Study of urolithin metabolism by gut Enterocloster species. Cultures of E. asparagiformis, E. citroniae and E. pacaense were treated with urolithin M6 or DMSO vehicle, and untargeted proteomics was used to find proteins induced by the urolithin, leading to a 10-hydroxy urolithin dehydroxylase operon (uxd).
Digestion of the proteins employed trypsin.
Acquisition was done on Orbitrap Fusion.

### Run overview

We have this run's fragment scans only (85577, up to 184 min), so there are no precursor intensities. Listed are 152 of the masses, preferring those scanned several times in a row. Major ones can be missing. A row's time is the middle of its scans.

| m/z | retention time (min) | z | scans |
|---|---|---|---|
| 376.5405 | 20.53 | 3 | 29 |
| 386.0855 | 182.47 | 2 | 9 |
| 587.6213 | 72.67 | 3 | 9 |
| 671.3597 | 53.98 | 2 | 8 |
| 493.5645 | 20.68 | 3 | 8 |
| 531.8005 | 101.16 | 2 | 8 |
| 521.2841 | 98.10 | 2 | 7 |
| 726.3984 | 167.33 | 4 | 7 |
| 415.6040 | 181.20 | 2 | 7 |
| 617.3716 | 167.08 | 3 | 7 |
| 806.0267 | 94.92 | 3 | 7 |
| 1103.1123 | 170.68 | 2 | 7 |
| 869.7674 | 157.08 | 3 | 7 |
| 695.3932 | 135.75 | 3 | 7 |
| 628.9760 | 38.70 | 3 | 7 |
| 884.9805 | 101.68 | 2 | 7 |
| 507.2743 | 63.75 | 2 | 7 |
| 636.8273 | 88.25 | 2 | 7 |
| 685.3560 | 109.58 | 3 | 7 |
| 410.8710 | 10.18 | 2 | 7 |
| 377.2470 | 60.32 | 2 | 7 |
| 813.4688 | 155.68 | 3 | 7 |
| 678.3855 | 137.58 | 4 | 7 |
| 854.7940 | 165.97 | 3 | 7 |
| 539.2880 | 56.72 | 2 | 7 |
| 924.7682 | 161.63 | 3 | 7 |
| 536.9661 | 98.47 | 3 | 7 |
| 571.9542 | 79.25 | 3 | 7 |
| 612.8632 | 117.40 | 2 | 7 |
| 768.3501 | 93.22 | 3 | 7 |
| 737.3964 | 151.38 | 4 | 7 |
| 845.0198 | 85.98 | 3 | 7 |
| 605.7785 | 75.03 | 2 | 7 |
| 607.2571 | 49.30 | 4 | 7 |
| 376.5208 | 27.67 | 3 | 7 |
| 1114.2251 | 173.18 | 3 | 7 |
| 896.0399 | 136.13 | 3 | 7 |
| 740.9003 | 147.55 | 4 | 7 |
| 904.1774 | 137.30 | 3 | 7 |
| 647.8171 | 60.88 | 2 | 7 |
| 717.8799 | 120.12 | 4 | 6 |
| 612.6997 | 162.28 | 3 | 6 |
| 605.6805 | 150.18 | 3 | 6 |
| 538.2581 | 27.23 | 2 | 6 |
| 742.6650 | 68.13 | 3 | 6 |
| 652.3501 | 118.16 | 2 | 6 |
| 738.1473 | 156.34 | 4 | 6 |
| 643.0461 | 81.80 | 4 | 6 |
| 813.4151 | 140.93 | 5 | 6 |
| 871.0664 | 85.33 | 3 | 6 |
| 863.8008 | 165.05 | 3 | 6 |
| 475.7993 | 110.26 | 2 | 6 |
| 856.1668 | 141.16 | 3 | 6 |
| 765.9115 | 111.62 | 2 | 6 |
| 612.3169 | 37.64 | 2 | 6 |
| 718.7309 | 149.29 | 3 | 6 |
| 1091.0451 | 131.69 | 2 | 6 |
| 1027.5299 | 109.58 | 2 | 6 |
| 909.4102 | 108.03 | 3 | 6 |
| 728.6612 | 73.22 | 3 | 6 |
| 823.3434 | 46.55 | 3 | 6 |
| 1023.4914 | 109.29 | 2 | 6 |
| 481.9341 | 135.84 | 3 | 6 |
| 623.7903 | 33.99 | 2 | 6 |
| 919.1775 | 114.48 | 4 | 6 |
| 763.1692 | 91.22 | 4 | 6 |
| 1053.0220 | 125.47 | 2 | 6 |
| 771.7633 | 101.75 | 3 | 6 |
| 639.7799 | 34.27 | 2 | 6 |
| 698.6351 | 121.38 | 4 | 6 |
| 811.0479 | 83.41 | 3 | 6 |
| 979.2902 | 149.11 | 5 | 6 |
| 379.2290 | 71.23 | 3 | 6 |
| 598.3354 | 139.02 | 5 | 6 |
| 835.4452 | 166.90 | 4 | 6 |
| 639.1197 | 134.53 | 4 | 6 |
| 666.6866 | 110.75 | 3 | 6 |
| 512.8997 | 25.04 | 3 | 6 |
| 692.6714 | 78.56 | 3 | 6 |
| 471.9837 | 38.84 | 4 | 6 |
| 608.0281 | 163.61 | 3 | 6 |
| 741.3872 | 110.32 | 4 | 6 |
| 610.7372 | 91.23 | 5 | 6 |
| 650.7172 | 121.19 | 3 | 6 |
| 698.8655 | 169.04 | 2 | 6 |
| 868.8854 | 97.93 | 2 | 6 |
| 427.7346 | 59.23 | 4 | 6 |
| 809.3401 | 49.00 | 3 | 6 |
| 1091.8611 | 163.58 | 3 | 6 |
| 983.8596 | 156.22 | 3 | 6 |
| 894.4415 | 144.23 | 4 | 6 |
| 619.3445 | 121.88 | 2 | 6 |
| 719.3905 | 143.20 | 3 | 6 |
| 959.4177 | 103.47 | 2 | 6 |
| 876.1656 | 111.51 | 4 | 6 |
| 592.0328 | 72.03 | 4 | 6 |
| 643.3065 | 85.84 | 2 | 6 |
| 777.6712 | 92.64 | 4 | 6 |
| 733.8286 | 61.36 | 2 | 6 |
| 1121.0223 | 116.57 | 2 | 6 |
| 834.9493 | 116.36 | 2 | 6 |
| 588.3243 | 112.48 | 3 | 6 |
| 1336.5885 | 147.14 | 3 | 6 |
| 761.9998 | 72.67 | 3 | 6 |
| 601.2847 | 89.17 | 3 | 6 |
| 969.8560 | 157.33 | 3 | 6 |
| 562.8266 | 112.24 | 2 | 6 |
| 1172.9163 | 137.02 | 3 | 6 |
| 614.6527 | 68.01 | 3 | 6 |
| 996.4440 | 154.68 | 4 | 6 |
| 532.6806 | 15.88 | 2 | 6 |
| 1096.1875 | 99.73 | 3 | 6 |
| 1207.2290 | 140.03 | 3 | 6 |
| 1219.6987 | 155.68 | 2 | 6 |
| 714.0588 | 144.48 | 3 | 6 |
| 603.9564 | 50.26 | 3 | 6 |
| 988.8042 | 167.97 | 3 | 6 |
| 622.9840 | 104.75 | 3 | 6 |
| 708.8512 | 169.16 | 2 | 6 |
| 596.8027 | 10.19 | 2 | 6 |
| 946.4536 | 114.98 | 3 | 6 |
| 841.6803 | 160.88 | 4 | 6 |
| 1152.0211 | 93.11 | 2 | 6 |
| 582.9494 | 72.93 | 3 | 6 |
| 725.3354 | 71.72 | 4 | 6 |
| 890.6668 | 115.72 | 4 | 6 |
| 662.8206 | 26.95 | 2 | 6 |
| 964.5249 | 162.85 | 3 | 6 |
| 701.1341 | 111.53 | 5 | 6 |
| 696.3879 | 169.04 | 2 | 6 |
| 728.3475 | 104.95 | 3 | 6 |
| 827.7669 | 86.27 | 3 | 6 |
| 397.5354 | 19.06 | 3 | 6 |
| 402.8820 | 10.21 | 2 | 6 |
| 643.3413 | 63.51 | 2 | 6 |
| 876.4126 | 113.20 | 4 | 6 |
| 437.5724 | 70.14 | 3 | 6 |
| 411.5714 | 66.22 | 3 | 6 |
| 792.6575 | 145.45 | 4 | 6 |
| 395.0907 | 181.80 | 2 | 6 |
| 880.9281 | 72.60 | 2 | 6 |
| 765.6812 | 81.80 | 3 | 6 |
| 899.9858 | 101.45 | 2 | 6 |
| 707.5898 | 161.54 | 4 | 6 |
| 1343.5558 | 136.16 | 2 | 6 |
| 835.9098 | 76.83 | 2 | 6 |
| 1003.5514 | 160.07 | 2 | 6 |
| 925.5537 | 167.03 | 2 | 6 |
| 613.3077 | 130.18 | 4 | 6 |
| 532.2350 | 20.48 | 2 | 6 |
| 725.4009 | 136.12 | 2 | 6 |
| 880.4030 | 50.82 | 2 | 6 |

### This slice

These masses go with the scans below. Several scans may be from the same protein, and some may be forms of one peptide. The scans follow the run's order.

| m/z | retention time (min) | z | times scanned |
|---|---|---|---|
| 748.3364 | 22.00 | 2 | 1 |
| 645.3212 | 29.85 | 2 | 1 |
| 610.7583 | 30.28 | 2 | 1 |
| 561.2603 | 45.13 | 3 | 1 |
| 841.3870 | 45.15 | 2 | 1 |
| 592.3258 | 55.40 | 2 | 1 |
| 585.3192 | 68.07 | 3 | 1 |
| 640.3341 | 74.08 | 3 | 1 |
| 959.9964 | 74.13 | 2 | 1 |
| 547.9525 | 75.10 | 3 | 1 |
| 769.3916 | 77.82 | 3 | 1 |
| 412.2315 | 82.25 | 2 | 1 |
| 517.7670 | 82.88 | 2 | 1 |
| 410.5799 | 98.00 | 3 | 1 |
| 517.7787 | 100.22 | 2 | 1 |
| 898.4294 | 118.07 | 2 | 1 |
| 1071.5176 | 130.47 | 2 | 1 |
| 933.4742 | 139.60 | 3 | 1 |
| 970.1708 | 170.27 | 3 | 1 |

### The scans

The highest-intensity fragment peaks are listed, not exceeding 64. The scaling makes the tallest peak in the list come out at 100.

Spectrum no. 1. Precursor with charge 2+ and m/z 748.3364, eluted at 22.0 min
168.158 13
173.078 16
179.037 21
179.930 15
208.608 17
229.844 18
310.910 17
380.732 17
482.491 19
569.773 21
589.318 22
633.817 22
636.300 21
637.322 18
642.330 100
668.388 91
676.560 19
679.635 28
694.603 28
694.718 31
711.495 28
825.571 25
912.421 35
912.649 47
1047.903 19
Ion assignments: none
Ranking: unknown

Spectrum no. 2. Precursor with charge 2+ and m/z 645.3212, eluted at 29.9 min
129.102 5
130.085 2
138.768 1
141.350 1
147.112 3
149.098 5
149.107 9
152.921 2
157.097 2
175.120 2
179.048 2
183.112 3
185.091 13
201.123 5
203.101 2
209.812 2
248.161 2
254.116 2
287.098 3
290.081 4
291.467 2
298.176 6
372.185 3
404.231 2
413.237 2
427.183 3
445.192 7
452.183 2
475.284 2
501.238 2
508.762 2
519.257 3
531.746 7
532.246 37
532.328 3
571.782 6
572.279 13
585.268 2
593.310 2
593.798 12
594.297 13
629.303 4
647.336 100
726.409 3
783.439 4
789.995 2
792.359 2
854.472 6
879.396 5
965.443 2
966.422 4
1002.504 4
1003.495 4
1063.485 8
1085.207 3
Ion assignments: none
Ranking: no reliable match

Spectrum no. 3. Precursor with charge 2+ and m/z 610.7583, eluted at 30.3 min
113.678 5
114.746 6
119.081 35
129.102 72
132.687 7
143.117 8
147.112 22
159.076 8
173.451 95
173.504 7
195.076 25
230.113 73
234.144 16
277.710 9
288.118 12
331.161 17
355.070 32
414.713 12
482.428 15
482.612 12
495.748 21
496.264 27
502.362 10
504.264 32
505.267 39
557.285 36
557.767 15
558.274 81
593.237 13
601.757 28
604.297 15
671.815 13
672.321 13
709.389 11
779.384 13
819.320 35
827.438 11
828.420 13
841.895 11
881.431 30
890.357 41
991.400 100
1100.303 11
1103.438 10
Ion assignments: 147.112 [y1 +K], 234.144 [y2 +S], 819.320 [y7], 890.357 [y8 +A], 991.400 [y9 +T], 230.113 [b2 +TQ], 331.161 [b3 +T], 129.102 [y1-H2O], 601.757 [prec-H2O++]
Ranking: {"TQTASC[+58.0055]YSSSK": "highly likely, 90%"}
Source protein: SDR family oxidoreductase (WMQ36_07905, A0ABV1D3B5, Enterocloster hominis)

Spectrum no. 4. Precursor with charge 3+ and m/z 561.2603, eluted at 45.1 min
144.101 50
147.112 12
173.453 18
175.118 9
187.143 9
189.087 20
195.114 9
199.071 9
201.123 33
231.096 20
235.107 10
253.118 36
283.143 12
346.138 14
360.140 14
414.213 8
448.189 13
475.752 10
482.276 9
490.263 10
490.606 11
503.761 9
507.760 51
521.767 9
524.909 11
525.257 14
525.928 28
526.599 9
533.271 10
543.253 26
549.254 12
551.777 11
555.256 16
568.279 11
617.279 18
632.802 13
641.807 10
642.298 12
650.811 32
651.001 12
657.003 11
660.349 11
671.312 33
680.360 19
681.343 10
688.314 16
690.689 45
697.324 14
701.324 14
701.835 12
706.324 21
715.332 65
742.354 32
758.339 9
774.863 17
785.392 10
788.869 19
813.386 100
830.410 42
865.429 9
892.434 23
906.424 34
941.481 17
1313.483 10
Ion assignments: 253.118 [y2 +FS], 414.213 [b3 +RQE], 543.253 [b4 +E], 671.312 [b5 +Q], 742.354 [b6 +A], 813.386 [b7 +A], 941.481 [b8 +K], 521.767 [b9++ +T], 650.811 [b11++ +EE], 715.332 [b12++ +E], 788.869 [b13++ +F], 235.107 [y2-H2O], 641.807 [b11-H2O++], 642.298 [b11-NH3++], 706.324 [b12-H2O++], 785.392 [a7], 555.256 [prec-H2O+++], 360.140 [int(TEE)]
Ranking: {"RQEEQAAKTEEEFS": "almost certain, 99%"}
Source protein: RelA/SpoT domain protein (CLOSTASPAR_06516, C0DB61, [Clostridium] asparagiforme)

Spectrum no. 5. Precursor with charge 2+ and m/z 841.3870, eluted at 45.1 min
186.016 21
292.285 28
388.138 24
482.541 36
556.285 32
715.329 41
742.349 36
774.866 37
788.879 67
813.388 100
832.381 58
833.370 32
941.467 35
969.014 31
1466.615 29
The same neutral mass as scan 4, at another charge and at about the same time. The peaks in common include that scan's b6, b7, b8, b12++ and b13++.
Ion assignments: 742.349 [b6], 813.388 [b7 +A], 941.467 [b8 +K], 715.329 [b12++], 788.879 [b13++ +F], 832.381 [prec-H2O++], 388.138 [int(EEE)]
Ranking: {"RQEEQAAKTEEEFS": "highly likely, 90%"}
Source protein: RelA/SpoT domain protein (CLOSTASPAR_06516, C0DB61, [Clostridium] asparagiforme)

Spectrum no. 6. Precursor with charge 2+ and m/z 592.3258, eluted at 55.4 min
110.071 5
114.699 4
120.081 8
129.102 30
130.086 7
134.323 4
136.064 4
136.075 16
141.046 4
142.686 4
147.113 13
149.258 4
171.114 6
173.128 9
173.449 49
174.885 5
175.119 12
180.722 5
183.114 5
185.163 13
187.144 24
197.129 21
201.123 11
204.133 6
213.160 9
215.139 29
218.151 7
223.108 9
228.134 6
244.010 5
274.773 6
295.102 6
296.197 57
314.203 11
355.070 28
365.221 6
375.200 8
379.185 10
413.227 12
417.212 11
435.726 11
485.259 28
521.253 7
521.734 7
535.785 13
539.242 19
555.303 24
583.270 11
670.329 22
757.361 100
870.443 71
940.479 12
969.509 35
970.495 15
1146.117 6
Ion assignments: 175.119 [y1 +R], 413.227 [y3 +HT], 555.303 [y5 +AA], 670.329 [y6 +D], 757.361 [y7 +S], 379.185 [y7++], 870.443 [y8 +L], 435.726 [y8++], 969.509 [y9 +V], 485.259 [y9++], 535.785 [y10++ +T], 215.139 [b2 +LT], 314.203 [b3 +V], 197.129 [b2-H2O], 296.197 [b3-H2O], 187.144 [a2], 173.128 [int(TV-CO)], 183.114 [int(TV-H2O)], 185.163 [int(VL-CO)], 201.123 [int(TV)], 213.160 [int(VL)], 110.071 [imm. H]
Ranking: {"LTVLSDAAHTR": "almost certain, 99%"}
Source protein: TusA-related sulfurtransferase (ABID13_000780, A0A3E2VBI8, Enterocloster citroniae)

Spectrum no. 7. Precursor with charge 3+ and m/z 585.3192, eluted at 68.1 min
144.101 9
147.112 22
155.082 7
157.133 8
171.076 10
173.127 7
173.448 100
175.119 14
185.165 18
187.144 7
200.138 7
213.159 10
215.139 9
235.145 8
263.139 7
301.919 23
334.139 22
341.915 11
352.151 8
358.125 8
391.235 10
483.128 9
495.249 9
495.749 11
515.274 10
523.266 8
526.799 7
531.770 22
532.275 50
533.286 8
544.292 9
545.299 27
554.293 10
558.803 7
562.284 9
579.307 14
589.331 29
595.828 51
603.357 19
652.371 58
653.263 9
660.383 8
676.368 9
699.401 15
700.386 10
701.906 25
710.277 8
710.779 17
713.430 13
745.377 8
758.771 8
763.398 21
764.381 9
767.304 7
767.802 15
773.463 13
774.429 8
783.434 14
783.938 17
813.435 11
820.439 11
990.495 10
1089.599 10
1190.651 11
Ion assignments: 147.112 [y1 +K], 603.357 [y6], 773.463 [y8 +GI], 1089.599 [y12], 545.299 [y12++], 1190.651 [y13 +T], 595.828 [y13++], 652.371 [y14++ +I], 701.906 [y15++ +V], 783.434 [y16++ +Y], 352.151 [b3 +STY], 774.429 [y16-H2O++], 171.076 [b2-H2O], 334.139 [b3-H2O], 783.938 [y16++ isotope]
Ranking: {"STYVITGGTTGIGAATRK": "highly likely, 90%"}
Source protein: SDR family oxidoreductase (WMQ36_07905, A0ABV1D3B5, Enterocloster hominis)

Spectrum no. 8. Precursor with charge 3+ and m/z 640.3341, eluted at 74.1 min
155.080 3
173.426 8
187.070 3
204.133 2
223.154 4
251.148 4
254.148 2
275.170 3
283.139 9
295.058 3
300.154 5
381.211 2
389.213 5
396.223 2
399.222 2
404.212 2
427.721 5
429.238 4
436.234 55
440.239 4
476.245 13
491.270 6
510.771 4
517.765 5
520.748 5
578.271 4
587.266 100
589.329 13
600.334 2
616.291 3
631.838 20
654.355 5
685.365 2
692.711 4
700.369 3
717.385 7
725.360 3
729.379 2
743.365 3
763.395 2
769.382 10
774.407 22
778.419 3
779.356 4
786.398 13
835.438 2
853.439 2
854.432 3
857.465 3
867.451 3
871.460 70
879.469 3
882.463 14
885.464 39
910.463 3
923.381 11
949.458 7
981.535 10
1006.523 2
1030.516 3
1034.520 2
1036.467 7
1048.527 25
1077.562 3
Ion assignments: 275.170 [y2 +QK], 389.213 [y4 +GG], 476.245 [y5 +S], 589.329 [y6 +L], 717.385 [y7 +Q], 774.407 [y8 +G], 871.460 [y9 +P], 436.234 [y9++], 1034.520 [y10 +Y], 517.765 [y10++], 910.463 [y18++], 600.334 [b6], 786.398 [b8 +AD], 885.464 [b9 +V], 1048.527 [b10 +Y], 854.432 [y9-NH3], 427.721 [y9-NH3++], 867.451 [b9-H2O], 1030.516 [b10-H2O], 857.465 [a9], 155.080 [int(PG)], 187.070 [int(AD)], 283.139 [int(PGQ)], 396.223 [int(PGQL)]
Ranking: {"VGLSDKADVYPGQLSGGQK": "almost certain, 99%"}
Source protein: Amino acid ABC transporter ATP-binding protein (WMQ36_16185, A0ABV1D9R3, Enterocloster hominis)

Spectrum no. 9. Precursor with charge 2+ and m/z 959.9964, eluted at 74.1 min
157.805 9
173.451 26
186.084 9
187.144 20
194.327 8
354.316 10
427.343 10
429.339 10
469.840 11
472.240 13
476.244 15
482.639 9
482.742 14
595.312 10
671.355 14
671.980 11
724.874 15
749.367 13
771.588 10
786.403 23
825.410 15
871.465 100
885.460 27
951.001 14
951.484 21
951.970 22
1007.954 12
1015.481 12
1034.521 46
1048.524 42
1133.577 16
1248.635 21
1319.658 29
Same neutral mass as scan 8, in a different charge state and at about the same time. The peaks in common include that scan's b8, b9, b10, y5, y9 and y10.
Ion assignments: 476.244 [y5], 871.465 [y9], 1034.521 [y10 +Y], 1133.577 [y11 +V], 1248.635 [y12 +D], 1319.658 [y13 +A], 825.410 [y16++ +SDK], 472.240 [b5], 786.403 [b8 +KAD], 885.460 [b9 +V], 1048.524 [b10 +Y], 951.001 [prec-H2O++], 951.484 [prec-NH3++]
Ranking: {"VGLSDKADVYPGQLSGGQK": "highly likely, 90%"}
Source protein: Amino acid ABC transporter ATP-binding protein (WMQ36_16185, A0ABV1D9R3, Enterocloster hominis)

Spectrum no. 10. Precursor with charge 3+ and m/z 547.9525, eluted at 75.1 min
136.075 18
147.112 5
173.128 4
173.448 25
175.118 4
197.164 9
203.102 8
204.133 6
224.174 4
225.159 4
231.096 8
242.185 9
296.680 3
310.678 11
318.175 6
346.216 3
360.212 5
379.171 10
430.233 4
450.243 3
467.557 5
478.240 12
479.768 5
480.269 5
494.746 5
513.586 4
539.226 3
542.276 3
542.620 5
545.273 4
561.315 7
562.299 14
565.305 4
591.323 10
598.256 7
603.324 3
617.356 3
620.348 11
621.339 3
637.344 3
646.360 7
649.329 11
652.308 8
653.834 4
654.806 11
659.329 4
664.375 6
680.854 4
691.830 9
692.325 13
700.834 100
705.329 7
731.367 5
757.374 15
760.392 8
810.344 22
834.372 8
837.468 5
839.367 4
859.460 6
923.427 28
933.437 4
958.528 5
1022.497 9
Ion assignments: 147.112 [y1 +K], 204.133 [y2 +G], 318.175 [y3 +N], 562.299 [y5 +PF], 649.329 [y6 +S], 810.344 [y7 +C[+58.0055]], 923.427 [y8 +L], 1022.497 [y9 +V], 652.308 [y12++ +GSH], 700.834 [y13++ +P], 467.557 [y13+++], 757.374 [y14++ +L], 242.185 [b2 +KL], 620.348 [b6], 310.678 [b6++], 360.212 [b7++ +V], 545.273 [y5-NH3], 691.830 [y13-H2O++], 692.325 [y13-NH3++], 224.174 [b2-H2O], 225.159 [b2-NH3], 603.324 [b6-NH3], 653.834 [b12-H2O++], 542.276 [prec-NH3+++], 379.171 [int(PGSH)], 478.240 [int(PGSHV)], 591.323 [int(PGSHVL)]
Ranking: {"KLPGSHVLC[+58.0055]SPFNGK": "highly likely, 90%"}
Source protein: Glucose PTS transporter subunit IIA (WMQ36_09650, A0ABV1D808, Enterocloster hominis)

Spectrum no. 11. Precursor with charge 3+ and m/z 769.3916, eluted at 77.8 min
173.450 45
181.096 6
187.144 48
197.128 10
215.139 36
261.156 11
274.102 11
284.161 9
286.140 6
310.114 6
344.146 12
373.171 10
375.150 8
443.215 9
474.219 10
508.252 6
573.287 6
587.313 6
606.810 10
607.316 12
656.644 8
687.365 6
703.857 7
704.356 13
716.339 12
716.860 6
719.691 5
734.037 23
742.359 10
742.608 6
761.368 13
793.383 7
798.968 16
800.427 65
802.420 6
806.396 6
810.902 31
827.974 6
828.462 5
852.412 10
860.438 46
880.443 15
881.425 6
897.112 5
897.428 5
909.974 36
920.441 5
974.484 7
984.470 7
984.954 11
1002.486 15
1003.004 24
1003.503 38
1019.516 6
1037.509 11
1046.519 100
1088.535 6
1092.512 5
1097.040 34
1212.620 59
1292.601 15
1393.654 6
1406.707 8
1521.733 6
Ion assignments: 261.156 [y2 +NK], 800.427 [y7], 1002.486 [y9 +SD], 1212.620 [y11 +PI], 606.810 [y11++], 1406.707 [y13 +GH], 703.857 [y13++], 1521.733 [y14 +D], 761.368 [y14++], 810.902 [y15++ +V], 860.438 [y16++ +V], 909.974 [y17++ +V], 974.484 [y18++ +E], 1003.004 [y19++ +G], 1046.519 [y20++ +S], 1097.040 [y21++ +T], 215.139 [b2 +IT], 984.470 [y9-H2O], 1037.509 [y20-H2O++], 1088.535 [y21-NH3++], 197.128 [b2-H2O], 284.161 [b3-H2O], 687.365 [b14-H2O++], 187.144 [a2], 274.102 [int(SGE)], 286.140 [int(GEV)], 310.114 [int(DGH)], 373.171 [int(SGEV)], 375.150 [int(TSGE)], 607.316 [y11++ isotope], 1003.503 [y19++ isotope]
Ranking: {"ITSGEVVVDGHPISDPNTNINK": "almost certain, 99%"}
Source protein: Amino acid ABC transporter ATP-binding protein (WMQ36_16185, A0ABV1D9R3, Enterocloster hominis)

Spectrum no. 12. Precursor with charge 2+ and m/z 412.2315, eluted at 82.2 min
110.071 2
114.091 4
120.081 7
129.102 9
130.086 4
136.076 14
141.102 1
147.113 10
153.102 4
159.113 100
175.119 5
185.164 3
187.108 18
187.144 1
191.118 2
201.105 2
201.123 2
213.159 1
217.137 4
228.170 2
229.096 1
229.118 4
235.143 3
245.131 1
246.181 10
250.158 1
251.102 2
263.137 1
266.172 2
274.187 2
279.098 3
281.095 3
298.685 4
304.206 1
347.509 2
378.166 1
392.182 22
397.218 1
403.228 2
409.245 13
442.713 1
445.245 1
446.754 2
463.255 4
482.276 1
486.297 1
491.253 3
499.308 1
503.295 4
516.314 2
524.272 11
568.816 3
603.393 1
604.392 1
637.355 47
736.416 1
Ion assignments: 147.113 [y1 +K], 246.181 [y2 +V], 409.245 [y3 +Y], 524.272 [y4 +D], 637.355 [y5 +L], 187.108 [b2 +SV], 129.102 [y1-H2O], 130.086 [y1-NH3], 228.170 [y2-H2O], 159.113 [a2], 403.228 [prec-H2O++], 185.164 [int(VL-CO)], 201.123 [int(LD-CO)], 213.159 [int(VL)], 229.118 [int(LD)], 235.143 [int(YV-CO)], 251.102 [int(DY-CO)], 263.137 [int(YV)], 279.098 [int(DY)], 378.166 [int(DYV)], 392.182 [int(LDY)], 491.253 [int(VLDY)], 136.076 [imm. Y]
Ranking: {"SVLDYVK": "almost certain, 99%"}
Source protein: MFS transporter (WMQ36_10295, A0ABV1D4M3, Enterocloster hominis)

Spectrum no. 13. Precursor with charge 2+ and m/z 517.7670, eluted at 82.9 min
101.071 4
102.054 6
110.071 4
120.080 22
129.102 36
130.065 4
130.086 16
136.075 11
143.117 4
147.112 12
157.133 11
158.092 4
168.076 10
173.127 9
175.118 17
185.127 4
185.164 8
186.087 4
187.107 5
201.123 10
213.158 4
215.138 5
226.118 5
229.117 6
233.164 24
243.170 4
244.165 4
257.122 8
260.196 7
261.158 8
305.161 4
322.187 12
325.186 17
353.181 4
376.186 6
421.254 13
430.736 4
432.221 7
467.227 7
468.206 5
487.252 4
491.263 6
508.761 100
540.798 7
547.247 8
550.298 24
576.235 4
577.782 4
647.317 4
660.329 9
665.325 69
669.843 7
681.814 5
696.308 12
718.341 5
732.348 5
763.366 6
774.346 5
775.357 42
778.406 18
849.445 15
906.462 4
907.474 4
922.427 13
Ion assignments: 175.118 [y1 +R], 322.187 [y2 +F], 421.254 [y3 +V], 550.298 [y4 +E], 665.325 [y5 +D], 778.406 [y6 +I], 849.445 [y7 +A], 906.462 [y8 +G], 186.087 [b2 +QG], 257.122 [b3 +A], 305.161 [y2-NH3], 647.317 [y5-H2O], 168.076 [b2-H2O], 353.181 [b4-NH3], 467.227 [b5-H2O], 468.206 [b5-NH3], 696.308 [b7-NH3], 101.071 [a1], 158.092 [a2], 508.761 [prec-H2O++], 157.133 [int(AI-CO)], 185.127 [int(AI)], 201.123 [int(ID-CO)], 229.117 [int(ID)], 102.054 [imm. E], 120.080 [imm. F]
Ranking: {"QGAIDEVFR": "almost certain, 99%"}
Source protein: SDR family oxidoreductase (WMQ36_07905, A0ABV1D3B5, Enterocloster hominis)
Probably mixed in: IFDIDEGAR (2+, m/z 518.26): 261.158 [b2], 376.186 [b3], 432.221 [y4], 547.247 [y5], 660.329 [y6], 775.357 [y7], 922.427 [y8]

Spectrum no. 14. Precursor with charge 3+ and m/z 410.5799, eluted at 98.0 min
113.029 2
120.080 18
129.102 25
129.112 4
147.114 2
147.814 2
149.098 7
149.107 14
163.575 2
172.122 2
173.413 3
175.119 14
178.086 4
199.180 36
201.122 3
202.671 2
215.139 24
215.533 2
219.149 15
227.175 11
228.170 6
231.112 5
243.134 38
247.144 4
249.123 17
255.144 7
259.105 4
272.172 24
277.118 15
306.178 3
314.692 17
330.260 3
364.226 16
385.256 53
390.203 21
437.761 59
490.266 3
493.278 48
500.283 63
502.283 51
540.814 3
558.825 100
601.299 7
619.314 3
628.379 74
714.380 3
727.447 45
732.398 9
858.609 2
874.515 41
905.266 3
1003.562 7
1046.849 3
Ion assignments: 175.119 [y1 +R], 272.172 [y2 +P], 385.256 [y3 +I], 500.283 [y4 +D], 628.379 [y5 +K], 314.692 [y5++], 727.447 [y6 +V], 364.226 [y6++], 874.515 [y7 +F], 437.761 [y7++], 1003.562 [y8 +E], 502.283 [y8++], 558.825 [y9++ +L], 227.175 [b2 +IL], 255.144 [y2-NH3], 306.178 [y5-NH3++], 493.278 [y8-H2O++], 199.180 [a2], 215.139 [int(LE-CO)], 219.149 [int(FV-CO)], 228.170 [int(VK)], 243.134 [int(LE)], 247.144 [int(FV)], 249.123 [int(EF-CO)], 277.118 [int(EF)], 390.203 [int(LEF)], 490.266 [int(FVKD)], 120.080 [imm. F], 129.112 [imm. R]
Ranking: {"ILEFVKDIPR": "almost certain, 99%"}
Source protein: SDR family oxidoreductase (WMQ36_07905, A0ABV1D3B5, Enterocloster hominis)

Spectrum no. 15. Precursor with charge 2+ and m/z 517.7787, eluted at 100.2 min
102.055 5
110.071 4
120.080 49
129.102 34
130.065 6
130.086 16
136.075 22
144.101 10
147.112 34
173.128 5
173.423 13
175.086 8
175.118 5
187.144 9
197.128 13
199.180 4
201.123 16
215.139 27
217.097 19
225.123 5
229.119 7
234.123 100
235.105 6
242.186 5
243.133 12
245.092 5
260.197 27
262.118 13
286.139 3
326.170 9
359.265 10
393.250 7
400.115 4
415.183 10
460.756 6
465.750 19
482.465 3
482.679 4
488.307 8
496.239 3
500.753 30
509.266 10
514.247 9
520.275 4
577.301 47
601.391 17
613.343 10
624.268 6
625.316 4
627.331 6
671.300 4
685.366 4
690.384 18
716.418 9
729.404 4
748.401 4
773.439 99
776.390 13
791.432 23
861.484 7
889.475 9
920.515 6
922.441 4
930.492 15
Ion assignments: 147.112 [y1 +K], 260.197 [y2 +L], 359.265 [y3 +V], 488.307 [y4 +E], 601.391 [y5 +L], 716.418 [y6 +D], 773.439 [y7 +G], 920.515 [y8 +F], 460.756 [y8++], 262.118 [b2 +NF], 129.102 [y1-H2O], 130.086 [y1-NH3], 242.186 [y2-H2O], 245.092 [b2-NH3], 234.123 [a2], 509.266 [prec-NH3++], 201.123 [int(DL-CO)], 215.139 [int(LE-CO)], 225.123 [int(LE-H2O)], 229.119 [int(DL)], 243.133 [int(LE)], 286.139 [int(GDL)], 415.183 [int(GDLE)], 102.055 [imm. E], 120.080 [imm. F]
Ranking: {"NFGDLEVLK": "almost certain, 99%"}
Source protein: Amino acid ABC transporter ATP-binding protein (WMQ36_16185, A0ABV1D9R3, Enterocloster hominis)

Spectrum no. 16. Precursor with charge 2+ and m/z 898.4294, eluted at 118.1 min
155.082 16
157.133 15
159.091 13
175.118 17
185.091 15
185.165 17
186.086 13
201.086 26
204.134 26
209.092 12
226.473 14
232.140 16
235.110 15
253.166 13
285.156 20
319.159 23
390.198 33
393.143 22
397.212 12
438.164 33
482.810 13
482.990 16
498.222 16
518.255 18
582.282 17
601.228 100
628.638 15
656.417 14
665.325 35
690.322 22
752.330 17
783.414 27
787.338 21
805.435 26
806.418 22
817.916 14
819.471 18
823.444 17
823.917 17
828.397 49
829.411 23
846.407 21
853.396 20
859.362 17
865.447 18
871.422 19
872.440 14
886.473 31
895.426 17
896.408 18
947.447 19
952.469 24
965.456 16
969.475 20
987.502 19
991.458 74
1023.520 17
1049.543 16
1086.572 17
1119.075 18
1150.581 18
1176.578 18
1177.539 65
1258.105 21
Ion assignments: none
Ranking: no reliable match

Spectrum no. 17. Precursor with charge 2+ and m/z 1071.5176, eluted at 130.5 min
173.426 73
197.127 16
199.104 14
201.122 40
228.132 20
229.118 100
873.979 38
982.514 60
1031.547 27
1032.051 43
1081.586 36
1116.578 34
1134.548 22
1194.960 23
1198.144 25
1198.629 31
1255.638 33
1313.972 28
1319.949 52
Ion assignments: none
Ranking: no peptide assigned

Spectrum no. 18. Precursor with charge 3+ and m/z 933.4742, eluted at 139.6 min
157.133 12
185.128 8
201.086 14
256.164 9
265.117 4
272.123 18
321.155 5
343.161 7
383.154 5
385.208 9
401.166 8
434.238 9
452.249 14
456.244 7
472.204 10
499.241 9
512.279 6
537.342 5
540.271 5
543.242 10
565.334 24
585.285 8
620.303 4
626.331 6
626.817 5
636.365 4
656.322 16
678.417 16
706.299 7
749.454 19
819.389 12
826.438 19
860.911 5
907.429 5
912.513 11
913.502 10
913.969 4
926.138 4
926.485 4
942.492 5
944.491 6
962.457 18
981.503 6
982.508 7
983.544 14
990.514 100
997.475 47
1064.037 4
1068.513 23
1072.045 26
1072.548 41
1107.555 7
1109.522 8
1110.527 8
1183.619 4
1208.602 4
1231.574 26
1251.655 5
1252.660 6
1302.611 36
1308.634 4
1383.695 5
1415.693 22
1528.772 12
Ion assignments: none
Ranking: unknown

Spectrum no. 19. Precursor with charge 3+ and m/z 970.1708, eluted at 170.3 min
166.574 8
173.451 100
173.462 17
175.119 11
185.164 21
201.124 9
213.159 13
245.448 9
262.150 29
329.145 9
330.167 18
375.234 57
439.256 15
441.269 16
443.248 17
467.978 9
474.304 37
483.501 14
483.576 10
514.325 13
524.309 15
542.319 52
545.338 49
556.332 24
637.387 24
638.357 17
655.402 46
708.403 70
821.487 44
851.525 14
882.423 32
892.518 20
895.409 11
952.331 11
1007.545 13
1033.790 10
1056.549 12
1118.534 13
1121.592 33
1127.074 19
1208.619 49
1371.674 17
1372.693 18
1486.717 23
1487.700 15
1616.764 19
Ion assignments: none
Ranking: unknown
Part of the spectrum fits: VLTDLLPVLEAQEDYSNDALYAVLSR (3+, m/z 969.84): 175.119 [y1], 213.159 [b2], 262.150 [y2], 375.234 [y3], 474.304 [y4], 542.319 [b5], 545.338 [y5], 655.402 [b6], 708.403 [y6], 821.487 [y7], 851.525 [b8], 1007.545 [y9], 1121.592 [y10], 1208.619 [y11], 1486.717 [y13]

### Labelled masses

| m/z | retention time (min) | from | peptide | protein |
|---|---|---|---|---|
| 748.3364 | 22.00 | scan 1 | unassigned | - |
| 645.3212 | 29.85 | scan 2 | unassigned | - |
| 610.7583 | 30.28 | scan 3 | TQTASC[+58.0055]YSSSK | SDR family oxidoreductase (A0ABV1D3B5) |
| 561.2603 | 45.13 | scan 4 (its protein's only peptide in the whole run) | RQEEQAAKTEEEFS | RelA/SpoT domain protein (C0DB61) (rests on one peptide) |
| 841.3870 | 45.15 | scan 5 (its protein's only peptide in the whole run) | RQEEQAAKTEEEFS | RelA/SpoT domain protein (C0DB61) (rests on one peptide) |
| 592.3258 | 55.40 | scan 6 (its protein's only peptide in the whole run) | LTVLSDAAHTR | TusA-related sulfurtransferase (A0A3E2VBI8) (rests on one peptide) |
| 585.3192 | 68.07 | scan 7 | STYVITGGTTGIGAATRK | SDR family oxidoreductase (A0ABV1D3B5) |
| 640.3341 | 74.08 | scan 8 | VGLSDKADVYPGQLSGGQK | Amino acid ABC transporter ATP-binding protein (A0ABV1D9R3) |
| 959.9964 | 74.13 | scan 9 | VGLSDKADVYPGQLSGGQK | Amino acid ABC transporter ATP-binding protein (A0ABV1D9R3) |
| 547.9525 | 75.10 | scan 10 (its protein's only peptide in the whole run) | KLPGSHVLC[+58.0055]SPFNGK | Glucose PTS transporter subunit IIA (A0ABV1D808) (rests on one peptide) |
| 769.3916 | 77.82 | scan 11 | ITSGEVVVDGHPISDPNTNINK | Amino acid ABC transporter ATP-binding protein (A0ABV1D9R3) |
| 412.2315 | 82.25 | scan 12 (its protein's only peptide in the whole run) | SVLDYVK | MFS transporter (A0ABV1D4M3) (rests on one peptide) |
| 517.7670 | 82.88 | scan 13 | QGAIDEVFR | SDR family oxidoreductase (A0ABV1D3B5) |
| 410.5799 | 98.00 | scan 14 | ILEFVKDIPR | SDR family oxidoreductase (A0ABV1D3B5) |
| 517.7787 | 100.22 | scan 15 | NFGDLEVLK | Amino acid ABC transporter ATP-binding protein (A0ABV1D9R3) |
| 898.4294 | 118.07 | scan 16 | unassigned | - |
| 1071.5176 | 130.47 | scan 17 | unassigned | - |
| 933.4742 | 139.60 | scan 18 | unassigned | - |
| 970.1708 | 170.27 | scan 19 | unassigned | - |

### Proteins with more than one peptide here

- Scans 3, 7, 13 and 14: 4 peptides of SDR family oxidoreductase (WMQ36_07905, A0ABV1D3B5, Enterocloster hominis). These scans cover residues 2-19, 49-57 and 137-157 of its 257 residues.
- Scans 8, 9, 11 and 15: 3 peptides of Amino acid ABC transporter ATP-binding protein (WMQ36_16185, A0ABV1D9R3, Enterocloster hominis). These scans cover residues 13-21, 56-77 and 127-145 of its 243 residues.